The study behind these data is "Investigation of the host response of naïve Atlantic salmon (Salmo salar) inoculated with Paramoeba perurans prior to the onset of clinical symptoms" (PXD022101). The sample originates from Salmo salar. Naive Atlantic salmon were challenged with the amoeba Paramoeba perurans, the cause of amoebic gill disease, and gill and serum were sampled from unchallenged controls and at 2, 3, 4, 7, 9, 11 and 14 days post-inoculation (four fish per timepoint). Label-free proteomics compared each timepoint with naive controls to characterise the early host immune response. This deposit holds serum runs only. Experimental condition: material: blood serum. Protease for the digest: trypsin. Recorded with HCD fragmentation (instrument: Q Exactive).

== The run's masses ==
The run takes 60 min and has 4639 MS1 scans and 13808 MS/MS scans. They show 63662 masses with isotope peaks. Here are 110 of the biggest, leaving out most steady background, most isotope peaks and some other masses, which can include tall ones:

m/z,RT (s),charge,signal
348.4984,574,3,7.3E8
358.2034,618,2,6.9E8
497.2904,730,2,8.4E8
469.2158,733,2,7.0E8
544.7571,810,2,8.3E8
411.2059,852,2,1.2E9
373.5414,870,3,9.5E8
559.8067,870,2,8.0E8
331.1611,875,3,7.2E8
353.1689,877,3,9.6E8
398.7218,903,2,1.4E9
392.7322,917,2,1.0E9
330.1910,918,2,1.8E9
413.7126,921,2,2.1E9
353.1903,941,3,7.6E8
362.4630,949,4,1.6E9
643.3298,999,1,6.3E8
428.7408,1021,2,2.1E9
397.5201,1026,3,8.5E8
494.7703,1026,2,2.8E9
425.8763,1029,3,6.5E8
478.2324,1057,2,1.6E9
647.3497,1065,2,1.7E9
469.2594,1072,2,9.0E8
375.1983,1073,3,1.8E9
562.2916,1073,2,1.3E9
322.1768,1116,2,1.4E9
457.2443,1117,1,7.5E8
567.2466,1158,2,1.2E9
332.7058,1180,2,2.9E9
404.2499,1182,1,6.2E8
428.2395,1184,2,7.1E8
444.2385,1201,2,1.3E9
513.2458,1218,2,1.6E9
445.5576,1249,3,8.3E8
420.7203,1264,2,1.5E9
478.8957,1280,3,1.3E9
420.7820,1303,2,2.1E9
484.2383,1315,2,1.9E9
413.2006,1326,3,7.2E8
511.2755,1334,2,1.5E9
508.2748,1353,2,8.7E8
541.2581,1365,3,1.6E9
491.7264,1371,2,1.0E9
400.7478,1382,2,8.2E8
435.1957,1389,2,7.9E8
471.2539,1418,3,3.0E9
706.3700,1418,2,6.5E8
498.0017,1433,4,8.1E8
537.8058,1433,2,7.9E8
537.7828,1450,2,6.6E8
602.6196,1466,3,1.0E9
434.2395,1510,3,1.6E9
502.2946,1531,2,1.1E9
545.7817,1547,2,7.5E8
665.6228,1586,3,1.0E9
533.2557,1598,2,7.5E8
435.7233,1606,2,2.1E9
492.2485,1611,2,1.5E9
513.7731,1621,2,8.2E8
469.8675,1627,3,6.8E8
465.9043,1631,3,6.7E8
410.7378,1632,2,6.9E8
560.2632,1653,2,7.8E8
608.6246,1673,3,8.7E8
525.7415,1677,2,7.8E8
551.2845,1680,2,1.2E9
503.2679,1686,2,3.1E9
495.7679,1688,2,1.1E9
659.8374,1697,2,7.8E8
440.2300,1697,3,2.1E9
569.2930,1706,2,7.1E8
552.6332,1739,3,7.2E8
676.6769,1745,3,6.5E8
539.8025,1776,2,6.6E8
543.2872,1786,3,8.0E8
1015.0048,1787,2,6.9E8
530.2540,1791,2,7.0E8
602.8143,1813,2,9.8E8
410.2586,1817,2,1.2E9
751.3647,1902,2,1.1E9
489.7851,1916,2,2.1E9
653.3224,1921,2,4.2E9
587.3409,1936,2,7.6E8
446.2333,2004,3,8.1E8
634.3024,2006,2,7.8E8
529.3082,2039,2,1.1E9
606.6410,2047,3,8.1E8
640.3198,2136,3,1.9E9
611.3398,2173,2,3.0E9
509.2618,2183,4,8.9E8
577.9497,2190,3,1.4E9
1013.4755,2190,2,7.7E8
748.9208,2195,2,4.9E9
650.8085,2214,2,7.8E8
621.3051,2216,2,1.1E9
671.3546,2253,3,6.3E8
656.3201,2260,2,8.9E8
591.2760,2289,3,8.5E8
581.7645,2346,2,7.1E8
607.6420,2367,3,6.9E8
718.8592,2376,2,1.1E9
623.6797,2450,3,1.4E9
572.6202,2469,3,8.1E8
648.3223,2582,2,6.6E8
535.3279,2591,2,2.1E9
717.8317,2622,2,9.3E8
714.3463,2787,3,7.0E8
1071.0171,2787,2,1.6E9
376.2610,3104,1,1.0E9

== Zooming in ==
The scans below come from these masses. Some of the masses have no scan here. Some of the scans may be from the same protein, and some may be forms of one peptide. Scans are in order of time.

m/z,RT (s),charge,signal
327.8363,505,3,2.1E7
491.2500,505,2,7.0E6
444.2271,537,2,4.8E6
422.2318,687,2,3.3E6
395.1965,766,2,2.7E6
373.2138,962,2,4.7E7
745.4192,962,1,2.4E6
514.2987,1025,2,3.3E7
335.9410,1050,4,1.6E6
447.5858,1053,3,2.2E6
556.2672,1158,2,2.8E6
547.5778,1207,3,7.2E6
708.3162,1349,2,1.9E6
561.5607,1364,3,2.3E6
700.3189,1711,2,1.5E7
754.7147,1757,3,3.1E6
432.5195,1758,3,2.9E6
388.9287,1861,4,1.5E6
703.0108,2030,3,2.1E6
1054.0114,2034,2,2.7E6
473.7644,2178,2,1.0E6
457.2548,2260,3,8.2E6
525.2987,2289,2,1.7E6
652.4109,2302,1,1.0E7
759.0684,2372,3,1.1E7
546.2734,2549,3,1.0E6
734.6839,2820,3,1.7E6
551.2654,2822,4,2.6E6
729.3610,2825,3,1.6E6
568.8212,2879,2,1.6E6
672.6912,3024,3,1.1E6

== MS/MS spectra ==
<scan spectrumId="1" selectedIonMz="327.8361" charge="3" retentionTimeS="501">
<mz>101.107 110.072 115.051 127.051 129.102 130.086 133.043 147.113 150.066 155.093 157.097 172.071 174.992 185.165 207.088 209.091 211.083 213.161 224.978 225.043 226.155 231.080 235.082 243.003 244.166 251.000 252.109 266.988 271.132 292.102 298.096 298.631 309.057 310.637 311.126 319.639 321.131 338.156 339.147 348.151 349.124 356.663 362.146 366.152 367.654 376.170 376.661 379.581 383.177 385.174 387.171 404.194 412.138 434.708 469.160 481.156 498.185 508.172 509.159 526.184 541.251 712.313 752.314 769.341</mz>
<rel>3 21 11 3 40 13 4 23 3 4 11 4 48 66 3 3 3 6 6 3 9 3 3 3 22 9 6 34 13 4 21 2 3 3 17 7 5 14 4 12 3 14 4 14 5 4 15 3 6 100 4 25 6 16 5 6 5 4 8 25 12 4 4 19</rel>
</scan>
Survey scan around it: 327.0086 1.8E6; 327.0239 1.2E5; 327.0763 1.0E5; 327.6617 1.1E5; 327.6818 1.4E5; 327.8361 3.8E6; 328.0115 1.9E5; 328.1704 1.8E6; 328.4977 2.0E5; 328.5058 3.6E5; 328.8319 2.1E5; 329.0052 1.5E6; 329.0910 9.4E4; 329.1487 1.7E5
What each peak is:
147.11 y_1 +K
244.17 y_2 +P
404.19 y_3 +C[+57.0215]
541.25 y_4 +H
271.13 y_4²⁺
712.31 y_6 +GN
356.66 y_6²⁺
769.34 y_7 +G
385.17 y_7²⁺
434.71 y_8²⁺ +V
213.16 b_2 +LV
129.10 y_1-H2O
130.09 y_1-NH3
226.16 y_2-H2O
387.17 y_3-NH3
319.64 y_5-NH3²⁺
348.15 y_6-NH3²⁺
752.31 y_7-NH3
376.66 y_7-NH3²⁺
185.17 a_2
115.05 internal GG
157.10 internal VG
172.07 internal GN
252.11 internal NH
298.10 internal HC[+57.0215]
366.15 internal GGNH
412.14 internal NHC[+57.0215]
469.16 internal GNHC[+57.0215]
101.11 immonium K
110.07 immonium H
133.04 immonium C(cam)
Suggested sequence: LVGGNHC[+57.0215]PK (almost certain, 99%)

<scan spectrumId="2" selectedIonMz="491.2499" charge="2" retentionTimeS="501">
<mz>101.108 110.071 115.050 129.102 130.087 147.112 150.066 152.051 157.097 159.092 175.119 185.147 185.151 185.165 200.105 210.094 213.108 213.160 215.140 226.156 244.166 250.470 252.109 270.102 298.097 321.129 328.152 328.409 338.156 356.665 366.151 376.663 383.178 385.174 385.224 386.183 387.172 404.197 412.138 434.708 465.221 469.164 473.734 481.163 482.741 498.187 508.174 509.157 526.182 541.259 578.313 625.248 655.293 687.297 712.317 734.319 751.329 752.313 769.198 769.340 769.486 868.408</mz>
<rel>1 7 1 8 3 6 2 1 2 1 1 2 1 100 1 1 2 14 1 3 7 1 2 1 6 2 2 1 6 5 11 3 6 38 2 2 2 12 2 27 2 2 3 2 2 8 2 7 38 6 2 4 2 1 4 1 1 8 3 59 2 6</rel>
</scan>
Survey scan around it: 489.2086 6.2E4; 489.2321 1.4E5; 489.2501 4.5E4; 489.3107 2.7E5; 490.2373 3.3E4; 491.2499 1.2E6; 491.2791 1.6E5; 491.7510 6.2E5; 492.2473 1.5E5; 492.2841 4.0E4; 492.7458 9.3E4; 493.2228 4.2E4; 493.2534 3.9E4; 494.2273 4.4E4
Same neutral mass as scan 1, at another charge and at about the same time. The peaks in common include scan 1's y_2, y_3, y_4, y_6, y_6²⁺, y_7, y_7²⁺ and y_8²⁺.
What each peak is:
147.11 y_1 +K
244.17 y_2 +P
404.20 y_3 +C[+57.0215]
541.26 y_4 +H
655.29 y_5 +N
328.15 y_5²⁺
712.32 y_6 +G
356.67 y_6²⁺
769.34 y_7 +G
385.17 y_7²⁺
868.41 y_8 +V
434.71 y_8²⁺
213.16 b_2 +LV
578.31 b_6
129.10 y_1-H2O
130.09 y_1-NH3
226.16 y_2-H2O
386.18 y_3-H2O
387.17 y_3-NH3
752.31 y_7-NH3
376.66 y_7-NH3²⁺
185.17 a_2
482.74 precursor-NH3²⁺
115.05 internal GG
157.10 internal VG
252.11 internal NH
270.10 internal HC[+57.0215]-CO
298.10 internal HC[+57.0215]
366.15 internal GGNH
412.14 internal NHC[+57.0215]
469.16 internal GNHC[+57.0215]
101.11 immonium K
110.07 immonium H
Suggested sequence: LVGGNHC[+57.0215]PK (almost certain, 99%)

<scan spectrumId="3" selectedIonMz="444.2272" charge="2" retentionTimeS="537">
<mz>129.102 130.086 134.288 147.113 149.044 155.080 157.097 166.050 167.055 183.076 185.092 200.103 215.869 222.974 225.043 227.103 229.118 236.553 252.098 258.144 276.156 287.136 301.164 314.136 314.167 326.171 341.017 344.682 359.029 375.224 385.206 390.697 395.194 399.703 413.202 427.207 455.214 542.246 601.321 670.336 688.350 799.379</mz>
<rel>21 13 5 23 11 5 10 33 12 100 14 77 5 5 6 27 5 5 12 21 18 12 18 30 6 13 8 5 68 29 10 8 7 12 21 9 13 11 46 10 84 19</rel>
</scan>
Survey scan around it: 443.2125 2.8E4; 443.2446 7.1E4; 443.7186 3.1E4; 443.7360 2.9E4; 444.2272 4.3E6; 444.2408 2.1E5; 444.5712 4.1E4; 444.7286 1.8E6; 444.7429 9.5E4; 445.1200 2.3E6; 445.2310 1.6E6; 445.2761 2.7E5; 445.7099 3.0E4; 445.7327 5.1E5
What each peak is:
147.11 y_1 +K
276.16 y_2 +E
375.22 y_3 +V
601.32 y_5 +PE
301.16 y_5²⁺
688.35 y_6 +S
344.68 y_6²⁺
200.10 b_2 +AQ
287.14 b_3 +S
129.10 y_1-H2O
130.09 y_1-NH3
258.14 y_2-H2O
670.34 y_6-H2O
799.38 y_7-NH3
399.70 y_7-H2O²⁺
183.08 b_2-NH3
157.10 internal SP-CO
185.09 internal SP
227.10 internal PE
229.12 internal EV
314.14 internal SPE
326.17 internal PEV
413.20 internal SPEV
455.21 internal PEVE
Suggested sequence: AQSPEVEK (almost certain, 98%)

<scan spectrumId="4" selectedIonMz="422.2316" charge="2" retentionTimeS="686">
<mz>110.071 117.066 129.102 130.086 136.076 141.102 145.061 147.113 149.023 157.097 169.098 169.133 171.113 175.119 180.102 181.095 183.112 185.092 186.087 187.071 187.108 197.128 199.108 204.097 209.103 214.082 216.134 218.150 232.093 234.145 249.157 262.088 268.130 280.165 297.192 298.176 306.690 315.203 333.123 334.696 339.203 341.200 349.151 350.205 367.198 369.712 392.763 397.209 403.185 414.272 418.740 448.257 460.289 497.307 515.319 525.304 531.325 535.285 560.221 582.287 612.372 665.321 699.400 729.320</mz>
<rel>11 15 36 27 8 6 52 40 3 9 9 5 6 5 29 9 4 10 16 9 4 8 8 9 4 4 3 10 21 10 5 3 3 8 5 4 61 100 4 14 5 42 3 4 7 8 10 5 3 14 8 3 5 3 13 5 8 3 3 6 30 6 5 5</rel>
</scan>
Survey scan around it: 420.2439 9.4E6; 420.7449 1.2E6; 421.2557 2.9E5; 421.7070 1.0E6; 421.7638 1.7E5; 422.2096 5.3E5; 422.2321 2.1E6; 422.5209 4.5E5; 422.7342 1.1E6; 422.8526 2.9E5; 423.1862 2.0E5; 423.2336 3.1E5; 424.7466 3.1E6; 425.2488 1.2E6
What each peak is:
147.11 y_1 +K
218.15 y_2 +A
315.20 y_3 +P
414.27 y_4 +V
515.32 y_5 +T
612.37 y_6 +P
306.69 y_6²⁺
699.40 y_7 +S
350.21 y_7²⁺
145.06 b_2 +SG
232.09 b_3 +S
129.10 y_1-H2O
130.09 y_1-NH3
297.19 y_3-H2O
298.18 y_3-NH3
497.31 y_5-H2O
249.16 y_5-H2O²⁺
341.20 y_7-H2O²⁺
369.71 y_8-H2O²⁺
214.08 b_3-H2O
117.07 a_2
204.10 a_3
141.10 internal PA-CO
157.10 internal SP-CO
169.10 internal PA
169.13 internal VP-CO
171.11 internal PT-CO
181.10 internal PT-H2O
185.09 internal SP
197.13 internal VP
199.11 internal PT
Suggested sequence: SGSPTVPAK (almost certain, 99%)

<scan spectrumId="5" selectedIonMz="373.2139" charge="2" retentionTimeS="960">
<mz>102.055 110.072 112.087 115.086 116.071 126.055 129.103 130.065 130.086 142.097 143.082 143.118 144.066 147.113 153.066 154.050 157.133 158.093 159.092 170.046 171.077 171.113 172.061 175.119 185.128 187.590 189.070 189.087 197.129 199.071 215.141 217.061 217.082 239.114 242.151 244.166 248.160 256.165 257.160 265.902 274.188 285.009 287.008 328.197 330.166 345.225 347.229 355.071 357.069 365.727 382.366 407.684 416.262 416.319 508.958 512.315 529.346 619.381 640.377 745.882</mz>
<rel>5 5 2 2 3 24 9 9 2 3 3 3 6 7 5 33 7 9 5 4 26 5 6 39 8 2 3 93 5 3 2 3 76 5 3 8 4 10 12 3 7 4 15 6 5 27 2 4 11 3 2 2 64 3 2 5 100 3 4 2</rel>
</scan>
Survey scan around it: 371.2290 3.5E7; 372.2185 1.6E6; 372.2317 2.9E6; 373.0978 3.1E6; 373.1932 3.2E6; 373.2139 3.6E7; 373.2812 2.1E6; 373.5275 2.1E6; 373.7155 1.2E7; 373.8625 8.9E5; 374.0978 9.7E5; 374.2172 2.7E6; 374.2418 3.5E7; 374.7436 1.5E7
What each peak is:
175.12 y_1 +R
274.19 y_2 +V
345.23 y_3 +A
416.26 y_4 +A
529.35 y_5 +L
217.08 b_2 +SE
330.17 b_3 +L
158.09 y_1-NH3
257.16 y_2-NH3
328.20 y_3-NH3
512.32 y_5-NH3
640.38 y_6-H2O
199.07 b_2-H2O
189.09 a_2
115.09 internal AA-CO
143.08 internal AA
143.12 internal AV-CO
157.13 internal LA-CO
171.11 internal AV
185.13 internal LA
242.15 internal AAV
256.17 internal LAA
102.06 immonium E
112.09 immonium R-NH3
Suggested sequence: SELAAVR (almost certain, 99%)

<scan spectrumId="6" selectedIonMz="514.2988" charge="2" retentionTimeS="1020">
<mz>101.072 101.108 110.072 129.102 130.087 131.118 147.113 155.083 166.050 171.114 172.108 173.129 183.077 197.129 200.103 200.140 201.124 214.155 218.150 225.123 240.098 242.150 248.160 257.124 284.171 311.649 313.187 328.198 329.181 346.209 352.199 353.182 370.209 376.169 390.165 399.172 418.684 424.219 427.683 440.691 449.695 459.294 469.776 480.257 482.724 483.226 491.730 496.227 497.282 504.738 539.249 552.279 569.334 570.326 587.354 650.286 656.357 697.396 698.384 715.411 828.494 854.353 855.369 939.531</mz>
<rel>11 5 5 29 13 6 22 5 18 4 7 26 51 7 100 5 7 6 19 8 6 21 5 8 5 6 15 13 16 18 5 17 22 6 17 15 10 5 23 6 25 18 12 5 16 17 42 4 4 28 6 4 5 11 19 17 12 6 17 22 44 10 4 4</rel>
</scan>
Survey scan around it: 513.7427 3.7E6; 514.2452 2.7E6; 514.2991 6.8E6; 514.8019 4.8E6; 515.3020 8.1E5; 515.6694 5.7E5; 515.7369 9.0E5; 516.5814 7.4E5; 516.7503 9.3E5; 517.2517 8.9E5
What each peak is:
147.11 y_1 +K
218.15 y_2 +A
346.21 y_3 +Q
459.29 y_4 +I
587.35 y_5 +Q
715.41 y_6 +Q
828.49 y_7 +L
200.10 b_2 +AQ
313.19 b_3 +L
129.10 y_1-H2O
130.09 y_1-NH3
200.14 y_2-H2O
201.12 y_2-NH3
328.20 y_3-H2O
329.18 y_3-NH3
570.33 y_5-NH3
698.38 y_6-NH3
939.53 y_8-NH3
183.08 b_2-NH3
424.22 b_4-NH3
552.28 b_5-NH3
172.11 a_2
214.16 internal QL-CO
242.15 internal QL
257.12 internal QQ
370.21 internal QLQ
101.07 immonium Q
101.11 immonium K
Suggested sequence: AQLQQIQAK (almost certain, 99%)

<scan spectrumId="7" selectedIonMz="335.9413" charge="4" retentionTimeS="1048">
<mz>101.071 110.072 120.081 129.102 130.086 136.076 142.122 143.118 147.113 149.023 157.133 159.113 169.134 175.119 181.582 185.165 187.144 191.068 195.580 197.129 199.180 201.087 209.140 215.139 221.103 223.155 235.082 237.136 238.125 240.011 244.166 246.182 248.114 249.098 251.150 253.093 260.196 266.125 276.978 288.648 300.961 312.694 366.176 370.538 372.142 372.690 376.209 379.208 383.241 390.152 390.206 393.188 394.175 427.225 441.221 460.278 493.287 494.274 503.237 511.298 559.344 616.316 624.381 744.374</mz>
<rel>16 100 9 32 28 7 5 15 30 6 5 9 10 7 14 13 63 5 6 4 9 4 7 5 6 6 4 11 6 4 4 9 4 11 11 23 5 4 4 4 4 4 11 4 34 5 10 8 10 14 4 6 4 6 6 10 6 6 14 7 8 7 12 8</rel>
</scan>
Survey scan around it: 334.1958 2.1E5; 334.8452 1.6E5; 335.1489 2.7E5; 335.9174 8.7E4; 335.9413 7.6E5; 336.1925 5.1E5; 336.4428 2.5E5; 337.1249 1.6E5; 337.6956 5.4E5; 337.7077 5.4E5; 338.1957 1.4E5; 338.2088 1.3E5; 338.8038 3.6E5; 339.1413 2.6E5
What each peak is:
147.11 y_1 +K
246.18 y_2 +V
383.24 y_3 +H
511.30 y_4 +Q
624.38 y_5 +L
312.69 y_5²⁺
376.21 y_9³⁺
215.14 b_2 +TL
129.10 y_1-H2O
130.09 y_1-NH3
493.29 y_4-H2O
494.27 y_4-NH3
197.13 b_2-H2O
187.14 a_2
366.18 internal LHD
379.21 internal LQH
390.15 internal HDH
503.24 internal LHDH
101.07 immonium Q
110.07 immonium H
Suggested sequence: TLHDHLLQHVK (almost certain, 99%)

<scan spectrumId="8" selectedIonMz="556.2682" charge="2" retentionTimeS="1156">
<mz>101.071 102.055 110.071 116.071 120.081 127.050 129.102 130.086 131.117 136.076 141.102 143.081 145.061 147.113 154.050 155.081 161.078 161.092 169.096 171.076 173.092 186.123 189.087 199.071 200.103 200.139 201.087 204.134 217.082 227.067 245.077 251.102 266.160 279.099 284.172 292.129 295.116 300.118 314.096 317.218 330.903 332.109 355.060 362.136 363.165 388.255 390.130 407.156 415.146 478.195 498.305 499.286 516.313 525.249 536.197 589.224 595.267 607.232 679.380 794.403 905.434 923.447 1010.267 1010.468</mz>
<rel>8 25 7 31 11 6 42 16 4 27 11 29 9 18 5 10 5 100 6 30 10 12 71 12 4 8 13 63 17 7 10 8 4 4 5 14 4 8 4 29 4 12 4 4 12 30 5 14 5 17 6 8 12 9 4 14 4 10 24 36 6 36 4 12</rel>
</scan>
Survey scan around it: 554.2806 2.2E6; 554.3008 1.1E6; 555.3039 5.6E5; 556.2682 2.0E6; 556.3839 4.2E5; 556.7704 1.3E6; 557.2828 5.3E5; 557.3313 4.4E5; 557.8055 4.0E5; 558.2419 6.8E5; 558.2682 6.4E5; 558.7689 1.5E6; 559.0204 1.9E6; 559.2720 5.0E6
What each peak is:
147.11 y_1 +K
204.13 y_2 +G
317.22 y_3 +L
388.26 y_4 +A
516.31 y_5 +Q
679.38 y_6 +Y
794.40 y_7 +D
923.45 y_8 +E
189.09 b_2 +TS
129.10 y_1-H2O
130.09 y_1-NH3
186.12 y_2-H2O
499.29 y_5-NH3
905.43 y_8-H2O
171.08 b_2-H2O
300.12 b_3-H2O
415.15 b_4-H2O
161.09 a_2
199.07 internal SE-H2O
200.10 internal QA
217.08 internal SE
227.07 internal ED-H2O
245.08 internal ED
251.10 internal DY-CO
279.10 internal DY
292.13 internal YQ
314.10 internal SED-H2O
332.11 internal SED
363.17 internal YQA
407.16 internal DYQ
478.20 internal DYQA
536.20 internal EDYQ
101.07 immonium Q
102.06 immonium E
136.08 immonium Y
Suggested sequence: TSEDYQALGK (almost certain, 99%)

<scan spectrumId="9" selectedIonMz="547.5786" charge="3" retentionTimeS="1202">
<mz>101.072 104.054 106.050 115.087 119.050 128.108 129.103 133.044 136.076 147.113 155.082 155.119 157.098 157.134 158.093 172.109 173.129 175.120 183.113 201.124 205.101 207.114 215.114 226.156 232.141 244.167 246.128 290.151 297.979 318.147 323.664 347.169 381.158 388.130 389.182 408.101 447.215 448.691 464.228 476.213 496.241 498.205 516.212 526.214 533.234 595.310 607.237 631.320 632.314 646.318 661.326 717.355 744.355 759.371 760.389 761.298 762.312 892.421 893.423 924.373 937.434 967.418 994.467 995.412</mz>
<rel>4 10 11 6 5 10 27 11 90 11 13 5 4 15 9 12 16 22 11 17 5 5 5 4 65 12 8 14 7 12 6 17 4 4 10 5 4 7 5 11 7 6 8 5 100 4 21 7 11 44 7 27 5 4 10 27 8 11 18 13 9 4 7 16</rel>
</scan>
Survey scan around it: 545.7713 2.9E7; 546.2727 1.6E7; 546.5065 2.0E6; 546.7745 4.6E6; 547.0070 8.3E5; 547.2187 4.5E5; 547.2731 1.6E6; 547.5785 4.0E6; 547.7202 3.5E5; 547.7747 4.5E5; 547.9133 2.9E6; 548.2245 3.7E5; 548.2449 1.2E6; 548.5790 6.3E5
What each peak is:
175.12 y_1 +R
232.14 y_2 +G
347.17 y_3 +D
476.21 y_4 +E
533.23 y_5 +G
646.32 y_6 +L
323.66 y_6²⁺
717.36 y_7 +A
937.43 y_9 +GY
607.24 b_5
381.16 b_7²⁺ +PG
924.37 b_8 +Y
995.41 b_9 +A
498.21 b_9²⁺
158.09 y_1-NH3
215.11 y_2-NH3
516.21 y_5-NH3
967.42 a_9
155.08 internal PG
318.15 internal PGY
389.18 internal APGY
408.10 internal C[+57.0215]SC[+57.0215]
133.04 immonium C(cam)
136.08 immonium Y
Suggested sequence: KC[+57.0215]SC[+57.0215]APGYALGEDGR (almost certain, 99%)

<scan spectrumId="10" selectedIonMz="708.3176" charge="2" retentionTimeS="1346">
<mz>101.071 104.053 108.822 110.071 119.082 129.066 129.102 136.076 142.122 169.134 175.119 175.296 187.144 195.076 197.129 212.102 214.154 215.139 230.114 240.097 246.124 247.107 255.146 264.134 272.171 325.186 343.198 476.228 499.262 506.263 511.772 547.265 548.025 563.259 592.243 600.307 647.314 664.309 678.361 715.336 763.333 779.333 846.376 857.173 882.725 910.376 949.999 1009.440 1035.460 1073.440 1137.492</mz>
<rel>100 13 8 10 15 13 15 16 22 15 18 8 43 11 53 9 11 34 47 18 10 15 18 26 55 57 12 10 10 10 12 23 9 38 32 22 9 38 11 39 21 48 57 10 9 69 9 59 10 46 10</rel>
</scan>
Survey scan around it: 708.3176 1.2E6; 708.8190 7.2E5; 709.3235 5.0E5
What each peak is:
175.12 y_1 +R
272.17 y_2 +P
476.23 y_4 +GM[+15.9949]
563.26 y_5 +S
664.31 y_6 +T
779.33 y_7 +D
910.38 y_8 +M
1073.44 y_9 +Y
215.14 b_2 +LT
343.20 b_3 +Q
506.26 b_4 +Y
255.15 y_2-NH3
499.26 y_5-CH4SO
600.31 y_6-CH4SO
715.34 y_7-CH4SO
846.38 y_8-CH4SO
1009.44 y_9-CH4SO
1137.49 y_10-CH4SO
592.24 y_10-H2O²⁺
197.13 b_2-H2O
325.19 b_3-H2O
187.14 a_2
212.10 internal TQ-H2O
230.11 internal TQ
101.07 immonium Q
104.05 immonium M
136.08 immonium Y
Suggested sequence: LTQYMDTSGM[+15.9949]PR (almost certain, 99%)

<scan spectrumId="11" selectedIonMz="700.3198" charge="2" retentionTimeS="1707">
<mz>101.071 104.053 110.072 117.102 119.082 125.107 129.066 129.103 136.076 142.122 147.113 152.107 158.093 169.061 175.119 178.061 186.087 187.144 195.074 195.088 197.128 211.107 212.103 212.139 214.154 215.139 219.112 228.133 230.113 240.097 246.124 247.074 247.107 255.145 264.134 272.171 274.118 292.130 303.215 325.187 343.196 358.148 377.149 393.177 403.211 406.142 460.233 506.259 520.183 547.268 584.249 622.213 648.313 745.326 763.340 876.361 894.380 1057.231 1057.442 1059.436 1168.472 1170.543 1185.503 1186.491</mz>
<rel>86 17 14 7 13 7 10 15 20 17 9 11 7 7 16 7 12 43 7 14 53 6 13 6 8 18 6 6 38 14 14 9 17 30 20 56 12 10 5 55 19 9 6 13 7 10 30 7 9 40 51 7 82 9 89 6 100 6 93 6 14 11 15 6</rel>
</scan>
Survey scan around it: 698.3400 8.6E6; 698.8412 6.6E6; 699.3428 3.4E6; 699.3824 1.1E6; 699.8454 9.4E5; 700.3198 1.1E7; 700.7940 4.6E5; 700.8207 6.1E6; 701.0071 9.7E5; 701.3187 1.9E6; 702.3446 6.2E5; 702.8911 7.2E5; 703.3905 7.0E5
Against scan 10, the neutral mass is about 16.00 Da lighter. Recurring here: scan 10's b_2, b_3, b_4, y_1 and y_2. Shifted by that mass: that scan's y_4 to 460.23, y_5 to 547.27, y_6 to 648.31, y_7 to 763.34, y_8 to 894.38.
What each peak is:
175.12 y_1 +R
272.17 y_2 +P
403.21 y_3 +M
460.23 y_4 +G
547.27 y_5 +S
648.31 y_6 +T
763.34 y_7 +D
894.38 y_8 +M
1057.44 y_9 +Y
1185.50 y_10 +Q
215.14 b_2 +LT
343.20 b_3 +Q
506.26 b_4 +Y
158.09 y_1-NH3
255.15 y_2-NH3
745.33 y_7-H2O
876.36 y_8-H2O
1168.47 y_10-NH3
584.25 y_10-H2O²⁺
197.13 b_2-H2O
325.19 b_3-H2O
187.14 a_2
212.10 internal TQ-H2O
230.11 internal TQ
247.07 internal MD
264.13 internal QY-CO
292.13 internal QY
377.15 internal TSGM
393.18 internal TQY
101.07 immonium Q
104.05 immonium M
136.08 immonium Y
Suggested sequence: LTQYMDTSGMPR (almost certain, 99%)

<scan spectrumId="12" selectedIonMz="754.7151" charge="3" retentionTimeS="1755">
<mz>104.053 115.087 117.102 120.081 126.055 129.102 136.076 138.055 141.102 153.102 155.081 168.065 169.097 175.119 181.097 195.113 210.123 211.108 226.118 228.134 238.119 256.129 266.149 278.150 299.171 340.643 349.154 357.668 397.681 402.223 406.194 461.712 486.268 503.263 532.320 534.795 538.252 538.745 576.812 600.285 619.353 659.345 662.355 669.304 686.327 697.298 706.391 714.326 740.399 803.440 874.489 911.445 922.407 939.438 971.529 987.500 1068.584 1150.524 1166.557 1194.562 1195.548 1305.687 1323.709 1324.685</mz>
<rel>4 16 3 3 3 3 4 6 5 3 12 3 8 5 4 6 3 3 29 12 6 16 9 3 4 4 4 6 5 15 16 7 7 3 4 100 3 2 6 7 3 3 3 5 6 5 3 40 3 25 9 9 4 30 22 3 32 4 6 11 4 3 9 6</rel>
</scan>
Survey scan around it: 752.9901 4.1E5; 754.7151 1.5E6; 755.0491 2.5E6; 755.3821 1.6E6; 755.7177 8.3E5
What each peak is:
175.12 y_1 +R
532.32 y_4 +PFL
619.35 y_5 +S
706.39 y_6 +S
803.44 y_7 +P
402.22 y_7²⁺
971.53 y_9 +PA
486.27 y_9²⁺
1068.58 y_10 +P
534.80 y_10²⁺
1323.71 y_13 +PGT
662.36 y_13²⁺
600.29 b_6
714.33 b_7 +N
357.67 b_7²⁺
406.19 b_8²⁺ +P
939.44 b_9 +Q
1194.56 b_12 +PGT
1305.69 y_13-H2O
697.30 b_7-NH3
349.15 b_7-NH3²⁺
397.68 b_8-NH3²⁺
922.41 b_9-NH3
461.71 b_9-NH3²⁺
538.25 b_11-H2O²⁺
538.75 b_11-NH3²⁺
686.33 b_14-NH3²⁺
911.45 a_9
1166.56 a_12
141.10 internal PA-CO
155.08 internal PG
169.10 internal PA
195.11 internal PP
226.12 internal PQ
238.12 internal PGT-H2O
256.13 internal PGT
266.15 internal PPA
120.08 immonium F
Suggested sequence: RTNGGNNPQPGTPPAPSSPFLR (almost certain, 99%)

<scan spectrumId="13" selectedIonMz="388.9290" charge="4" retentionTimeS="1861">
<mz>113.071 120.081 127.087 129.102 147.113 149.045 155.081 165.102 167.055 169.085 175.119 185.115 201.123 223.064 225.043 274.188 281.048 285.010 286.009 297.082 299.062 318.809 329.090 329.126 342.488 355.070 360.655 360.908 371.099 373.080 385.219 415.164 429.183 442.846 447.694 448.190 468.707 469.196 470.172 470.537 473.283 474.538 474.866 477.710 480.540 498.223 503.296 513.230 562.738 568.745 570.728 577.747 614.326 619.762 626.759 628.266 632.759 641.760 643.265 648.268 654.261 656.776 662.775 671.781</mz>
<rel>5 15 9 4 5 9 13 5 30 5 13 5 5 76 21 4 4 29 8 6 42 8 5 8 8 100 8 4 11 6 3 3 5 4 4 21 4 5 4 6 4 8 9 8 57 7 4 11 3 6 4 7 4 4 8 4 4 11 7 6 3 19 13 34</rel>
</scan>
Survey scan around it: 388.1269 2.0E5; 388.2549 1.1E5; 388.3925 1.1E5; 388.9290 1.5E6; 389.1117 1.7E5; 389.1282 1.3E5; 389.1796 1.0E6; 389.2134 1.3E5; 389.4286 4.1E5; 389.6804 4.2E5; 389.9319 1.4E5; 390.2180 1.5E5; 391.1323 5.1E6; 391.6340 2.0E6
What each peak is: -
Suggested sequence: not identified

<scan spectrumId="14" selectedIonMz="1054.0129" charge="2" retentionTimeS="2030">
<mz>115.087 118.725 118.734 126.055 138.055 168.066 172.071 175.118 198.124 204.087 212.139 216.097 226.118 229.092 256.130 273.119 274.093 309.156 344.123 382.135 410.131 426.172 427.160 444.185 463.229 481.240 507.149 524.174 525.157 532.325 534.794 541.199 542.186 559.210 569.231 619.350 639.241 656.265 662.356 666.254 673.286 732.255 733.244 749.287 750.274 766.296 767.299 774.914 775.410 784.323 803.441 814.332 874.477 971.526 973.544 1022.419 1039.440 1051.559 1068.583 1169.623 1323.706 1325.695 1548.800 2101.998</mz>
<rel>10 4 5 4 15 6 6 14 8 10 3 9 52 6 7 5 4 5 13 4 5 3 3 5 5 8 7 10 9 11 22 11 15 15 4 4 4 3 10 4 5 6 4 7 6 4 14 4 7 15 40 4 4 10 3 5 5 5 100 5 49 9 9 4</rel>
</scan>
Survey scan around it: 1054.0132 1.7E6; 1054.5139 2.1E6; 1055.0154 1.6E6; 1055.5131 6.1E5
Against scan 12, the neutral mass is about 155.11 Da lighter. The peaks in common include that scan's y_4, y_5, y_7, y_9, y_10, y_10²⁺, y_13 and y_13²⁺. Moved by the same mass: that scan's b_7 to 559.21 (b_6 here), b_9 to 784.32 (b_8 here), b_12 to 1039.44 (b_11 here).
What each peak is:
175.12 y_1 +R
532.33 y_4 +PFL
619.35 y_5 +S
803.44 y_7 +PS
874.48 y_8 +A
971.53 y_9 +P
1068.58 y_10 +P
534.79 y_10²⁺
1169.62 y_11 +T
1323.71 y_13 +PG
662.36 y_13²⁺
1548.80 y_15 +PQ
774.91 y_15²⁺
216.10 b_2 +TN
273.12 b_3 +G
444.19 b_5 +GN
559.21 b_6 +N[+0.9840]
656.27 b_7 +P
784.32 b_8 +Q
1039.44 b_11 +PGT
1051.56 y_10-NH3
426.17 b_5-H2O
427.16 b_5-NH3
541.20 b_6-H2O
542.19 b_6-NH3
639.24 b_7-NH3
767.30 b_8-NH3
1022.42 b_11-NH3
172.07 internal NG
198.12 internal PQ-CO
226.12 internal PQ
229.09 internal NGG
256.13 internal PGT
344.12 internal GGNN[+0.9840]
481.24 internal PQPGT
775.41 y_15²⁺ M+1
Suggested sequence: TNGGNN[+0.9840]PQPGTPPAPSSPFLR (highly likely, 95%)

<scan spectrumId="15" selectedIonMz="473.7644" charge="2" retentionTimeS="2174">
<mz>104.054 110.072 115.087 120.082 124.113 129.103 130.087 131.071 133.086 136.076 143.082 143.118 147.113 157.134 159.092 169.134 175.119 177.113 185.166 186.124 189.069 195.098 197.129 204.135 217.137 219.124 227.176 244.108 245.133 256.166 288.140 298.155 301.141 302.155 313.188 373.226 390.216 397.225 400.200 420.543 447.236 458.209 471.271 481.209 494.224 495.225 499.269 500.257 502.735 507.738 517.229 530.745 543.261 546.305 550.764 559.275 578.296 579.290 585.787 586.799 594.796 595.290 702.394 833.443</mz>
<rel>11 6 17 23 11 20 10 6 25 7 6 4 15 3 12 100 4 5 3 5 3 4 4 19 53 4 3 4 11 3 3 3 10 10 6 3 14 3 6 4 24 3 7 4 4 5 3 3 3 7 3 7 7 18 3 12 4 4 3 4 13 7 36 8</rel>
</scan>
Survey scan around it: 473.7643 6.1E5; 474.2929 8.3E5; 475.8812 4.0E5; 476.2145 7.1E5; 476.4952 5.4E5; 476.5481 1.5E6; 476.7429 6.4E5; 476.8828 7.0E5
What each peak is:
147.11 y_1 +K
204.14 y_2 +G
390.22 y_3 +W
447.24 y_4 +G
546.31 y_5 +V
702.39 y_7 +GV
833.44 y_8 +M
245.13 b_2 +LM
302.16 b_3 +G
129.10 y_1-H2O
130.09 y_1-NH3
186.12 y_2-H2O
217.14 a_2
256.17 internal GVV
288.14 internal MGV
313.19 internal GVVG
400.20 internal VGWG
104.05 immonium M
159.09 immonium W
Suggested sequence: LMGVVGWGK (almost certain, 99%)

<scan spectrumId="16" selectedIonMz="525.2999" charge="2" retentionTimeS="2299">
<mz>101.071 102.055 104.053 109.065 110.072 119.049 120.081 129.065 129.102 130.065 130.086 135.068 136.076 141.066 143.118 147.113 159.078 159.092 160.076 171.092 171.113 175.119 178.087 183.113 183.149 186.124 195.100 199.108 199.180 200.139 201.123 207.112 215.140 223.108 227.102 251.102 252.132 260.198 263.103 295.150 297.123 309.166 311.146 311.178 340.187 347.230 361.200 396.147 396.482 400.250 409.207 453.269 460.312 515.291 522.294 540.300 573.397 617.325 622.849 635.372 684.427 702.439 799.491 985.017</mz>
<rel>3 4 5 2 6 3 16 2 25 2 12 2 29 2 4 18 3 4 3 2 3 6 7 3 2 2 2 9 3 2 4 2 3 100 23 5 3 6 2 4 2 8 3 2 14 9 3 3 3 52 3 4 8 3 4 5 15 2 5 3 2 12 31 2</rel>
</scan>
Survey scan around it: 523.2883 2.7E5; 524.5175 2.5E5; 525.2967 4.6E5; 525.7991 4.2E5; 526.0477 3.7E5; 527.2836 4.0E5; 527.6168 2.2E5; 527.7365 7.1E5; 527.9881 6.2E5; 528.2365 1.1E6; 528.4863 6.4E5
What each peak is:
147.11 y_1 +K
260.20 y_2 +L
347.23 y_3 +S
460.31 y_4 +L
573.40 y_5 +I
702.44 y_6 +E
799.49 y_7 +P
400.25 y_7²⁺
251.10 b_2 +SY
129.10 y_1-H2O
130.09 y_1-NH3
684.43 y_6-H2O
223.11 a_2
183.11 internal LS-H2O
199.11 internal PE-CO
201.12 internal LS
227.10 internal PE
340.19 internal PEI
453.27 internal PEIL
540.30 internal PEILS
102.06 immonium E
136.08 immonium Y
Suggested sequence: SYPEILSLK (almost certain, 99%)

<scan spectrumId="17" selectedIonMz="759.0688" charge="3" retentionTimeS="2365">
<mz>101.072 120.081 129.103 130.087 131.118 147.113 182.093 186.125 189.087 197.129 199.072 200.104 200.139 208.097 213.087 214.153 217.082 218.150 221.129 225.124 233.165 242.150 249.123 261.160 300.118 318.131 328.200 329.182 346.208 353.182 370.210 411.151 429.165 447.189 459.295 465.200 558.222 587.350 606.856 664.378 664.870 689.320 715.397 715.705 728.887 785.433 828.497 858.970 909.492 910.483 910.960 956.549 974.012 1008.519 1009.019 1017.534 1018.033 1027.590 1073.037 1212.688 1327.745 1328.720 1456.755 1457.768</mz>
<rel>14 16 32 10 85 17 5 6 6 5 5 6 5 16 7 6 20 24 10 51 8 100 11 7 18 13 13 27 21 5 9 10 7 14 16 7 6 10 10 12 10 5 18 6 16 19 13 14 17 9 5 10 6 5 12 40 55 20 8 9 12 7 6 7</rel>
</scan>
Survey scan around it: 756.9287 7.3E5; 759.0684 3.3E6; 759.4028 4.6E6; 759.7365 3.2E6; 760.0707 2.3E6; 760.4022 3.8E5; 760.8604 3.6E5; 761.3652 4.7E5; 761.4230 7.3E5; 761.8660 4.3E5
Compared with scan 6, this peptide measures about 1247.60 Da heavier. Shared peaks include that scan's y_1, y_2, y_3, y_4, y_5, y_6 and y_7.
What each peak is:
147.11 y_1 +K
218.15 y_2 +A
346.21 y_3 +Q
459.30 y_4 +I
587.35 y_5 +Q
715.40 y_6 +Q
828.50 y_7 +L
956.55 y_8 +Q
1027.59 y_9 +A
1212.69 y_11 +GK
606.86 y_11²⁺
1327.75 y_12 +D
664.38 y_12²⁺
1456.76 y_13 +E
728.89 y_13²⁺
785.43 y_14²⁺ +L
858.97 y_15²⁺ +F
909.49 y_16²⁺ +T
974.01 y_17²⁺ +E
1017.53 y_18²⁺ +S
242.15 b_2 +IQ
329.18 b_3 +S
129.10 y_1-H2O
130.09 y_1-NH3
200.14 y_2-H2O
328.20 y_3-H2O
1008.52 y_18-H2O²⁺
1009.02 y_18-NH3²⁺
1073.04 y_19-NH3²⁺
225.12 b_2-NH3
689.32 b_6-NH3
214.15 a_2
186.13 internal GK
189.09 internal SE-CO
199.07 internal SE-H2O
200.10 internal AQ
217.08 internal SE
221.13 internal TF-CO
233.17 internal FL-CO
249.12 internal TF
261.16 internal FL
300.12 internal SET-H2O
318.13 internal SET
370.21 internal QLQ
465.20 internal SETF
101.07 immonium Q
120.08 immonium F
1018.03 y_18²⁺ M+1
1457.77 y_13 M+1
Suggested sequence: IQSETFLEDGKAQLQQIQAK (almost certain, 99%)

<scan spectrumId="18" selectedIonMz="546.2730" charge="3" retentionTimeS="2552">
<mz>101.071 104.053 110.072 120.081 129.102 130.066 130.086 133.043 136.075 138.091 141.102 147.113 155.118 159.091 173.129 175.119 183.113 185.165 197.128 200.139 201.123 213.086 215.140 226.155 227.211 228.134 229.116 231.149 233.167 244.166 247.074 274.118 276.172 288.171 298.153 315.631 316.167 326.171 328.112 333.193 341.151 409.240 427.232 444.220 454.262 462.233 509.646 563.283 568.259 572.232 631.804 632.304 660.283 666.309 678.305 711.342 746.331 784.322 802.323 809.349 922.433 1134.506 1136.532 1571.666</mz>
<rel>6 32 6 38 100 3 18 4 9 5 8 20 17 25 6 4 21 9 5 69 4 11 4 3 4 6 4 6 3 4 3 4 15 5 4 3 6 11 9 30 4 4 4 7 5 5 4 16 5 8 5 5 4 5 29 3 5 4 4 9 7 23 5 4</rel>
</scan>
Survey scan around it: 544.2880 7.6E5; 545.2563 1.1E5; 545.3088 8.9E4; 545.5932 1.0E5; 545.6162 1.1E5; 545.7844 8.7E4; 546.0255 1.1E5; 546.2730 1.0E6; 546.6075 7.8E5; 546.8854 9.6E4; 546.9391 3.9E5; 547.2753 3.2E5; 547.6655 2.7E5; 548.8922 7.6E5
What each peak is:
147.11 y_1 +K
333.19 y_2 +W
462.23 y_3 +E
563.28 y_4 +T
678.31 y_5 +D
809.35 y_6 +M
922.43 y_7 +L
1134.51 y_9 +PD
631.80 y_10²⁺ +K
228.13 b_2 +NL
129.10 y_1-H2O
130.09 y_1-NH3
316.17 y_2-NH3
444.22 y_3-H2O
200.14 a_2
201.12 internal DL-CO
213.09 internal PD
226.16 internal KP
229.12 internal DL
247.07 internal MD
276.17 internal FK
326.17 internal PDL
454.26 internal KPDL
104.05 immonium M
120.08 immonium F
159.09 immonium W
632.30 y_10²⁺ M+1
Suggested sequence: NLFKPDLMDTEWK (almost certain, 99%)

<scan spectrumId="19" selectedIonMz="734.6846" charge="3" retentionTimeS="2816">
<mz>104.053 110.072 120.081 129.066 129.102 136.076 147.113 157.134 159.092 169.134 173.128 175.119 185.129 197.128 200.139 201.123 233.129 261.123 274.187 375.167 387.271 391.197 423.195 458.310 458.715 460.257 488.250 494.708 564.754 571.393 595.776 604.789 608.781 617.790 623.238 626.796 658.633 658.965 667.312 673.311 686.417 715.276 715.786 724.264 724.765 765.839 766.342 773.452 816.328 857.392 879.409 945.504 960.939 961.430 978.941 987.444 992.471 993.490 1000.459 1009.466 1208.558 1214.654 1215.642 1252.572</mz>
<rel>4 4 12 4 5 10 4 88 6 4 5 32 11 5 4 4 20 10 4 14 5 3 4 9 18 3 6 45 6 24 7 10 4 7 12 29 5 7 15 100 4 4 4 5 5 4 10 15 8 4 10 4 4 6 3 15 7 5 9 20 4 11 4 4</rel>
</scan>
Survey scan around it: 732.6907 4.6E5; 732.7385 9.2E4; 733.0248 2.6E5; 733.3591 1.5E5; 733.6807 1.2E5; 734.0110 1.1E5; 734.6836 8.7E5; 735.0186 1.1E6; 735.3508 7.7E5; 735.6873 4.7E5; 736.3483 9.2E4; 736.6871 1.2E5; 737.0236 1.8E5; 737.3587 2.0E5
What each peak is:
175.12 y_1 +R
274.19 y_2 +V
387.27 y_3 +L
458.31 y_4 +A
571.39 y_5 +I
686.42 y_6 +D
773.45 y_7 +S
945.50 y_9 +GD
1214.65 y_12 +PAT
765.84 y_14²⁺ +YD[+37.9469]
879.41 y_16²⁺ +NL
960.94 y_17²⁺ +Y
1009.47 y_18²⁺ +P
673.31 y_18³⁺
185.13 b_2 +AI
1000.46 y_18-H2O²⁺
157.13 a_2
375.17 internal PYN
391.20 internal YNL
488.25 internal IPYN
136.08 immonium Y
Suggested sequence: AIPYNLYDPATGDSDIALVR + a calcium ion in place of two protons (+37.947 Da) (site open) (highly likely, 90%)

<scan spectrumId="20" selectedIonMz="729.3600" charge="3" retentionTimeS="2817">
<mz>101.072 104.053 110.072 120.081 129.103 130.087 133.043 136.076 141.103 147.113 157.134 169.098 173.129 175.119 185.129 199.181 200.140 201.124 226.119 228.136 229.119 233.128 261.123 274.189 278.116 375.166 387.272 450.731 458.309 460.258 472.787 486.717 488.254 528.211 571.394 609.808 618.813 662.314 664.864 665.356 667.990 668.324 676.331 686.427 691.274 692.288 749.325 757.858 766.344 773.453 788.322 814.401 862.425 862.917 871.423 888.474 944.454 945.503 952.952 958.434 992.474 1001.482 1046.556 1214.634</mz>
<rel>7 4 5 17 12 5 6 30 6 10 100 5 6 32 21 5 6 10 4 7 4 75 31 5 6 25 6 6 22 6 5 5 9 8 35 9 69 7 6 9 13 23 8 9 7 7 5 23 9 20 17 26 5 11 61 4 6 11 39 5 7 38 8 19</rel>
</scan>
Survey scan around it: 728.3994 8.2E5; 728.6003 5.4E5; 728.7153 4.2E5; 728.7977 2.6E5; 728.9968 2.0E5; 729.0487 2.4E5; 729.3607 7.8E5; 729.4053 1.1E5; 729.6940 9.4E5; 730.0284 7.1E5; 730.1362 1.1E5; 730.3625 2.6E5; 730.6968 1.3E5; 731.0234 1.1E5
Relative to scan 19, this peptide measures about 15.97 Da lighter. The peaks in common include scan 19's y_2, y_3, y_4, y_5, y_6, y_7, y_9 and y_12. Shifted by that mass, divided by the ion's charge: scan 19's y_14²⁺ to 757.86, y_16²⁺ to 871.42, y_17²⁺ to 952.95, y_18²⁺ to 1001.48, y_18³⁺ to 667.99.
What each peak is:
175.12 y_1 +R
274.19 y_2 +V
387.27 y_3 +L
458.31 y_4 +A
571.39 y_5 +I
686.43 y_6 +D
773.45 y_7 +S
888.47 y_8 +D
945.50 y_9 +G
1046.56 y_10 +T
1214.63 y_12 +PA
676.33 y_13²⁺ +D[+21.9819]
757.86 y_14²⁺ +Y
814.40 y_15²⁺ +L
871.42 y_16²⁺ +N
952.95 y_17²⁺ +Y
1001.48 y_18²⁺ +P
667.99 y_18³⁺
185.13 b_2 +AI
862.43 y_16-H2O²⁺
862.92 y_16-NH3²⁺
992.47 y_18-H2O²⁺
157.13 a_2
141.10 internal PA-CO
169.10 internal PA
200.14 internal NL-CO
201.12 internal DI-CO
228.14 internal NL
229.12 internal DI
233.13 internal PY-CO
261.12 internal PY
278.12 internal YN
375.17 internal PYN
488.25 internal IPYN
528.21 internal NLYD[+21.9819]
788.32 internal PYNLYD[+21.9819]
136.08 immonium Y
668.32 y_18³⁺ M+1
Suggested sequence: AIPYNLYDPATGDSDIALVR, carrying a sodium ion in place of a proton (+21.982 Da) at an undetermined site (highly likely, 90%)

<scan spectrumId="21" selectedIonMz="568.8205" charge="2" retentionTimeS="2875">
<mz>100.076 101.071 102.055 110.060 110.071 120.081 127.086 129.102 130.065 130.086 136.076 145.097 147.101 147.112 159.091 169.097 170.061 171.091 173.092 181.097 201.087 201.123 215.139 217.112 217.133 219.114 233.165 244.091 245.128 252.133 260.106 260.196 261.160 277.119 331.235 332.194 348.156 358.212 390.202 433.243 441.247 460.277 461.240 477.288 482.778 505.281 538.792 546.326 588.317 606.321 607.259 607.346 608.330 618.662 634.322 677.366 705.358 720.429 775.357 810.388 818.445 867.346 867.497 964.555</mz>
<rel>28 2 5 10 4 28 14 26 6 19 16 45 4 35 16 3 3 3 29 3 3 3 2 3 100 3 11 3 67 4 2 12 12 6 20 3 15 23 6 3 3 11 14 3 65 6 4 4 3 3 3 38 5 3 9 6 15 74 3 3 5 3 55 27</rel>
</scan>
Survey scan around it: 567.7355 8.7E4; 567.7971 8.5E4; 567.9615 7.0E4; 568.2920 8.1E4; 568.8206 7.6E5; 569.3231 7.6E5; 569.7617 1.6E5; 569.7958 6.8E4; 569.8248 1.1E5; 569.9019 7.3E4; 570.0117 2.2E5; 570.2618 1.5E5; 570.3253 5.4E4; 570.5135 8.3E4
What each peak is:
147.11 y_1 +K
260.20 y_2 +L
331.24 y_3 +A
460.28 y_4 +E
607.35 y_5 +F
720.43 y_6 +L
867.50 y_7 +F
964.56 y_8 +P
482.78 y_8²⁺
173.09 b_2 +AT
677.37 b_6
129.10 y_1-H2O
130.09 y_1-NH3
252.13 b_3-H2O
145.10 a_2
201.09 internal EA
217.13 internal PF-CO
233.17 internal FL-CO
245.13 internal PF
261.16 internal FL
277.12 internal FE
348.16 internal FEA
358.21 internal PFL
390.20 internal LFE
461.24 internal LFEA
505.28 internal PFLF
634.32 internal PFLFE
705.36 internal PFLFEA
102.06 immonium E
120.08 immonium F
Suggested sequence: ATPFLFEALK (almost certain, 99%)

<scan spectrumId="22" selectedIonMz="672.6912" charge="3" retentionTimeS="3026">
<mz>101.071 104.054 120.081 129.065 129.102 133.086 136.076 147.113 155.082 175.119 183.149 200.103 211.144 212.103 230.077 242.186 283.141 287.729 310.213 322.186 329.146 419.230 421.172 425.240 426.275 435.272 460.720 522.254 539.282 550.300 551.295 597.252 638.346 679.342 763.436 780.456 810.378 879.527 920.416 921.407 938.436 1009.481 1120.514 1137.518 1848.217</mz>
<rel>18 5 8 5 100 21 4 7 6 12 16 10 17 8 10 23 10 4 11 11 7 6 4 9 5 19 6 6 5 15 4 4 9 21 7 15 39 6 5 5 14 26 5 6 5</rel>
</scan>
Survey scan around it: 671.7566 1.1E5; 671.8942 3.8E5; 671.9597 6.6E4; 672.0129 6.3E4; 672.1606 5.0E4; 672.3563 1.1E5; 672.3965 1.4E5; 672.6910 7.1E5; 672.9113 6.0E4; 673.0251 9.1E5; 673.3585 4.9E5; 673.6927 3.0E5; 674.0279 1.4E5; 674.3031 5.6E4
What each peak is:
175.12 y_1 +R
322.19 y_2 +F
435.27 y_3 +L
550.30 y_4 +D
679.34 y_5 +E
810.38 y_6 +M
938.44 y_7 +Q
1009.48 y_8 +A
1137.52 y_9 +Q
242.19 b_2 +LK
780.46 b_7
879.53 b_8 +V
920.42 y_7-H2O
921.41 y_7-NH3
460.72 y_7-H2O²⁺
1120.51 y_9-NH3
763.44 b_7-NH3
183.15 internal PL-CO
200.10 internal QA
211.14 internal PL
230.08 internal DN
310.21 internal PLV
329.15 internal VDN
425.24 internal PLVD
539.28 internal PLVDN
638.35 internal PLVDNV
101.07 immonium Q
104.05 immonium M
120.08 immonium F
Suggested sequence: LKPLVDNVQAQMEDLFR (almost certain, 99%)

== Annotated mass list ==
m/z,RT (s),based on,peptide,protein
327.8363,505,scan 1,LVGGNHC[+57.0215]PK,f7i
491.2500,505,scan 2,LVGGNHC[+57.0215]PK,f7i
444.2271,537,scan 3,AQSPEVEK,AFP4
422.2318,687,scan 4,SGSPTVPAK,KCC2D
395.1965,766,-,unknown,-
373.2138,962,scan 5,SELAAVR,f7i
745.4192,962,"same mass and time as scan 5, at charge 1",SELAAVR,f7i
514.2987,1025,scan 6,AQLQQIQAK,AFP4
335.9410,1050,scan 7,TLHDHLLQHVK,GDH/6PGL endoplasmic bifunctional protein (A0A1S3P282)
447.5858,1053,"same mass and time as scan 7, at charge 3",TLHDHLLQHVK,GDH/6PGL endoplasmic bifunctional protein (A0A1S3P282)
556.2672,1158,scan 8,TSEDYQALGK,GDH/6PGL endoplasmic bifunctional protein (A0A1S3P282)
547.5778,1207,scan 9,KC[+57.0215]SC[+57.0215]APGYALGEDGR,f7i
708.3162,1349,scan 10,LTQYMDTSGM[+15.9949]PR,KCC2D
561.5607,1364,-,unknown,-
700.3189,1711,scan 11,LTQYMDTSGMPR,KCC2D
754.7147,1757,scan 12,RTNGGNNPQPGTPPAPSSPFLR,f7i
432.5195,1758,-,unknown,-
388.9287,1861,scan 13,unknown,-
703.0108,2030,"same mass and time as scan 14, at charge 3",TNGGNN[+0.9840]PQPGTPPAPSSPFLR,f7i
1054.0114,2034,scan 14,TNGGNN[+0.9840]PQPGTPPAPSSPFLR,f7i
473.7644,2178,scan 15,LMGVVGWGK,f7i
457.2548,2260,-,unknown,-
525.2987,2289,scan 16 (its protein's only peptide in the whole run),SYPEILSLK,LOW QUALITY PROTEIN: ectonucleotide pyrophosphatase/phosphodiesterase family member 2-like (A0ABM3D1C0) (rests on one peptide)
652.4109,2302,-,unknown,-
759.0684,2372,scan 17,IQSETFLEDGKAQLQQIQAK,AFP4
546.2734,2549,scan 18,NLFKPDLMDTEWK,GDH/6PGL endoplasmic bifunctional protein (A0A1S3P282)
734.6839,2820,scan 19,"AIPYNLYDPATGDSDIALVR, carrying a calcium ion in place of two protons (+37.947 Da) at an undetermined site",f7i
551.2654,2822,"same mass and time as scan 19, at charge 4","AIPYNLYDPATGDSDIALVR plus a calcium ion in place of two protons (+37.947 Da), site not determined",f7i
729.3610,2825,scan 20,AIPYNLYDPATGDSDIALVR + a sodium ion in place of a proton (+21.982 Da) (site open),f7i
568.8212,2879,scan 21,ATPFLFEALK,GDH/6PGL endoplasmic bifunctional protein (A0A1S3P282)
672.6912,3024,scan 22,LKPLVDNVQAQMEDLFR,AFP4

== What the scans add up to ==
- Scans 1, 2, 5, 9, 12, 14, 15, 19 and 20: 7 peptides of Coagulation factor VIIi (f7i, A0ABM3D8P3). These scans cover residues 147-161, 188-196, 262-281, 305-311, 321-342 and 397-405 of its 480 residues.
- Scans 3, 6, 17 and 22: 4 peptides of Type-4 ice-structuring protein (AFP4, B5X6Y1). These scans cover residues 21-28, 51-70 and 93-109 of its 120 residues.
- Scans 4, 10 and 11: 2 peptides of Calcium/calmodulin-dependent protein kinase type II delta chain (KCC2D, C0PUT9). These scans cover residues 185-196 and 221-229 of its 229 residues.
- Scans 7, 8, 18 and 21: 4 peptides of GDH/6PGL endoplasmic bifunctional protein (LOC106582765, A0A1S3P282). These scans cover residues 81-90, 121-130, 420-432 and 639-649 of its 795 residues.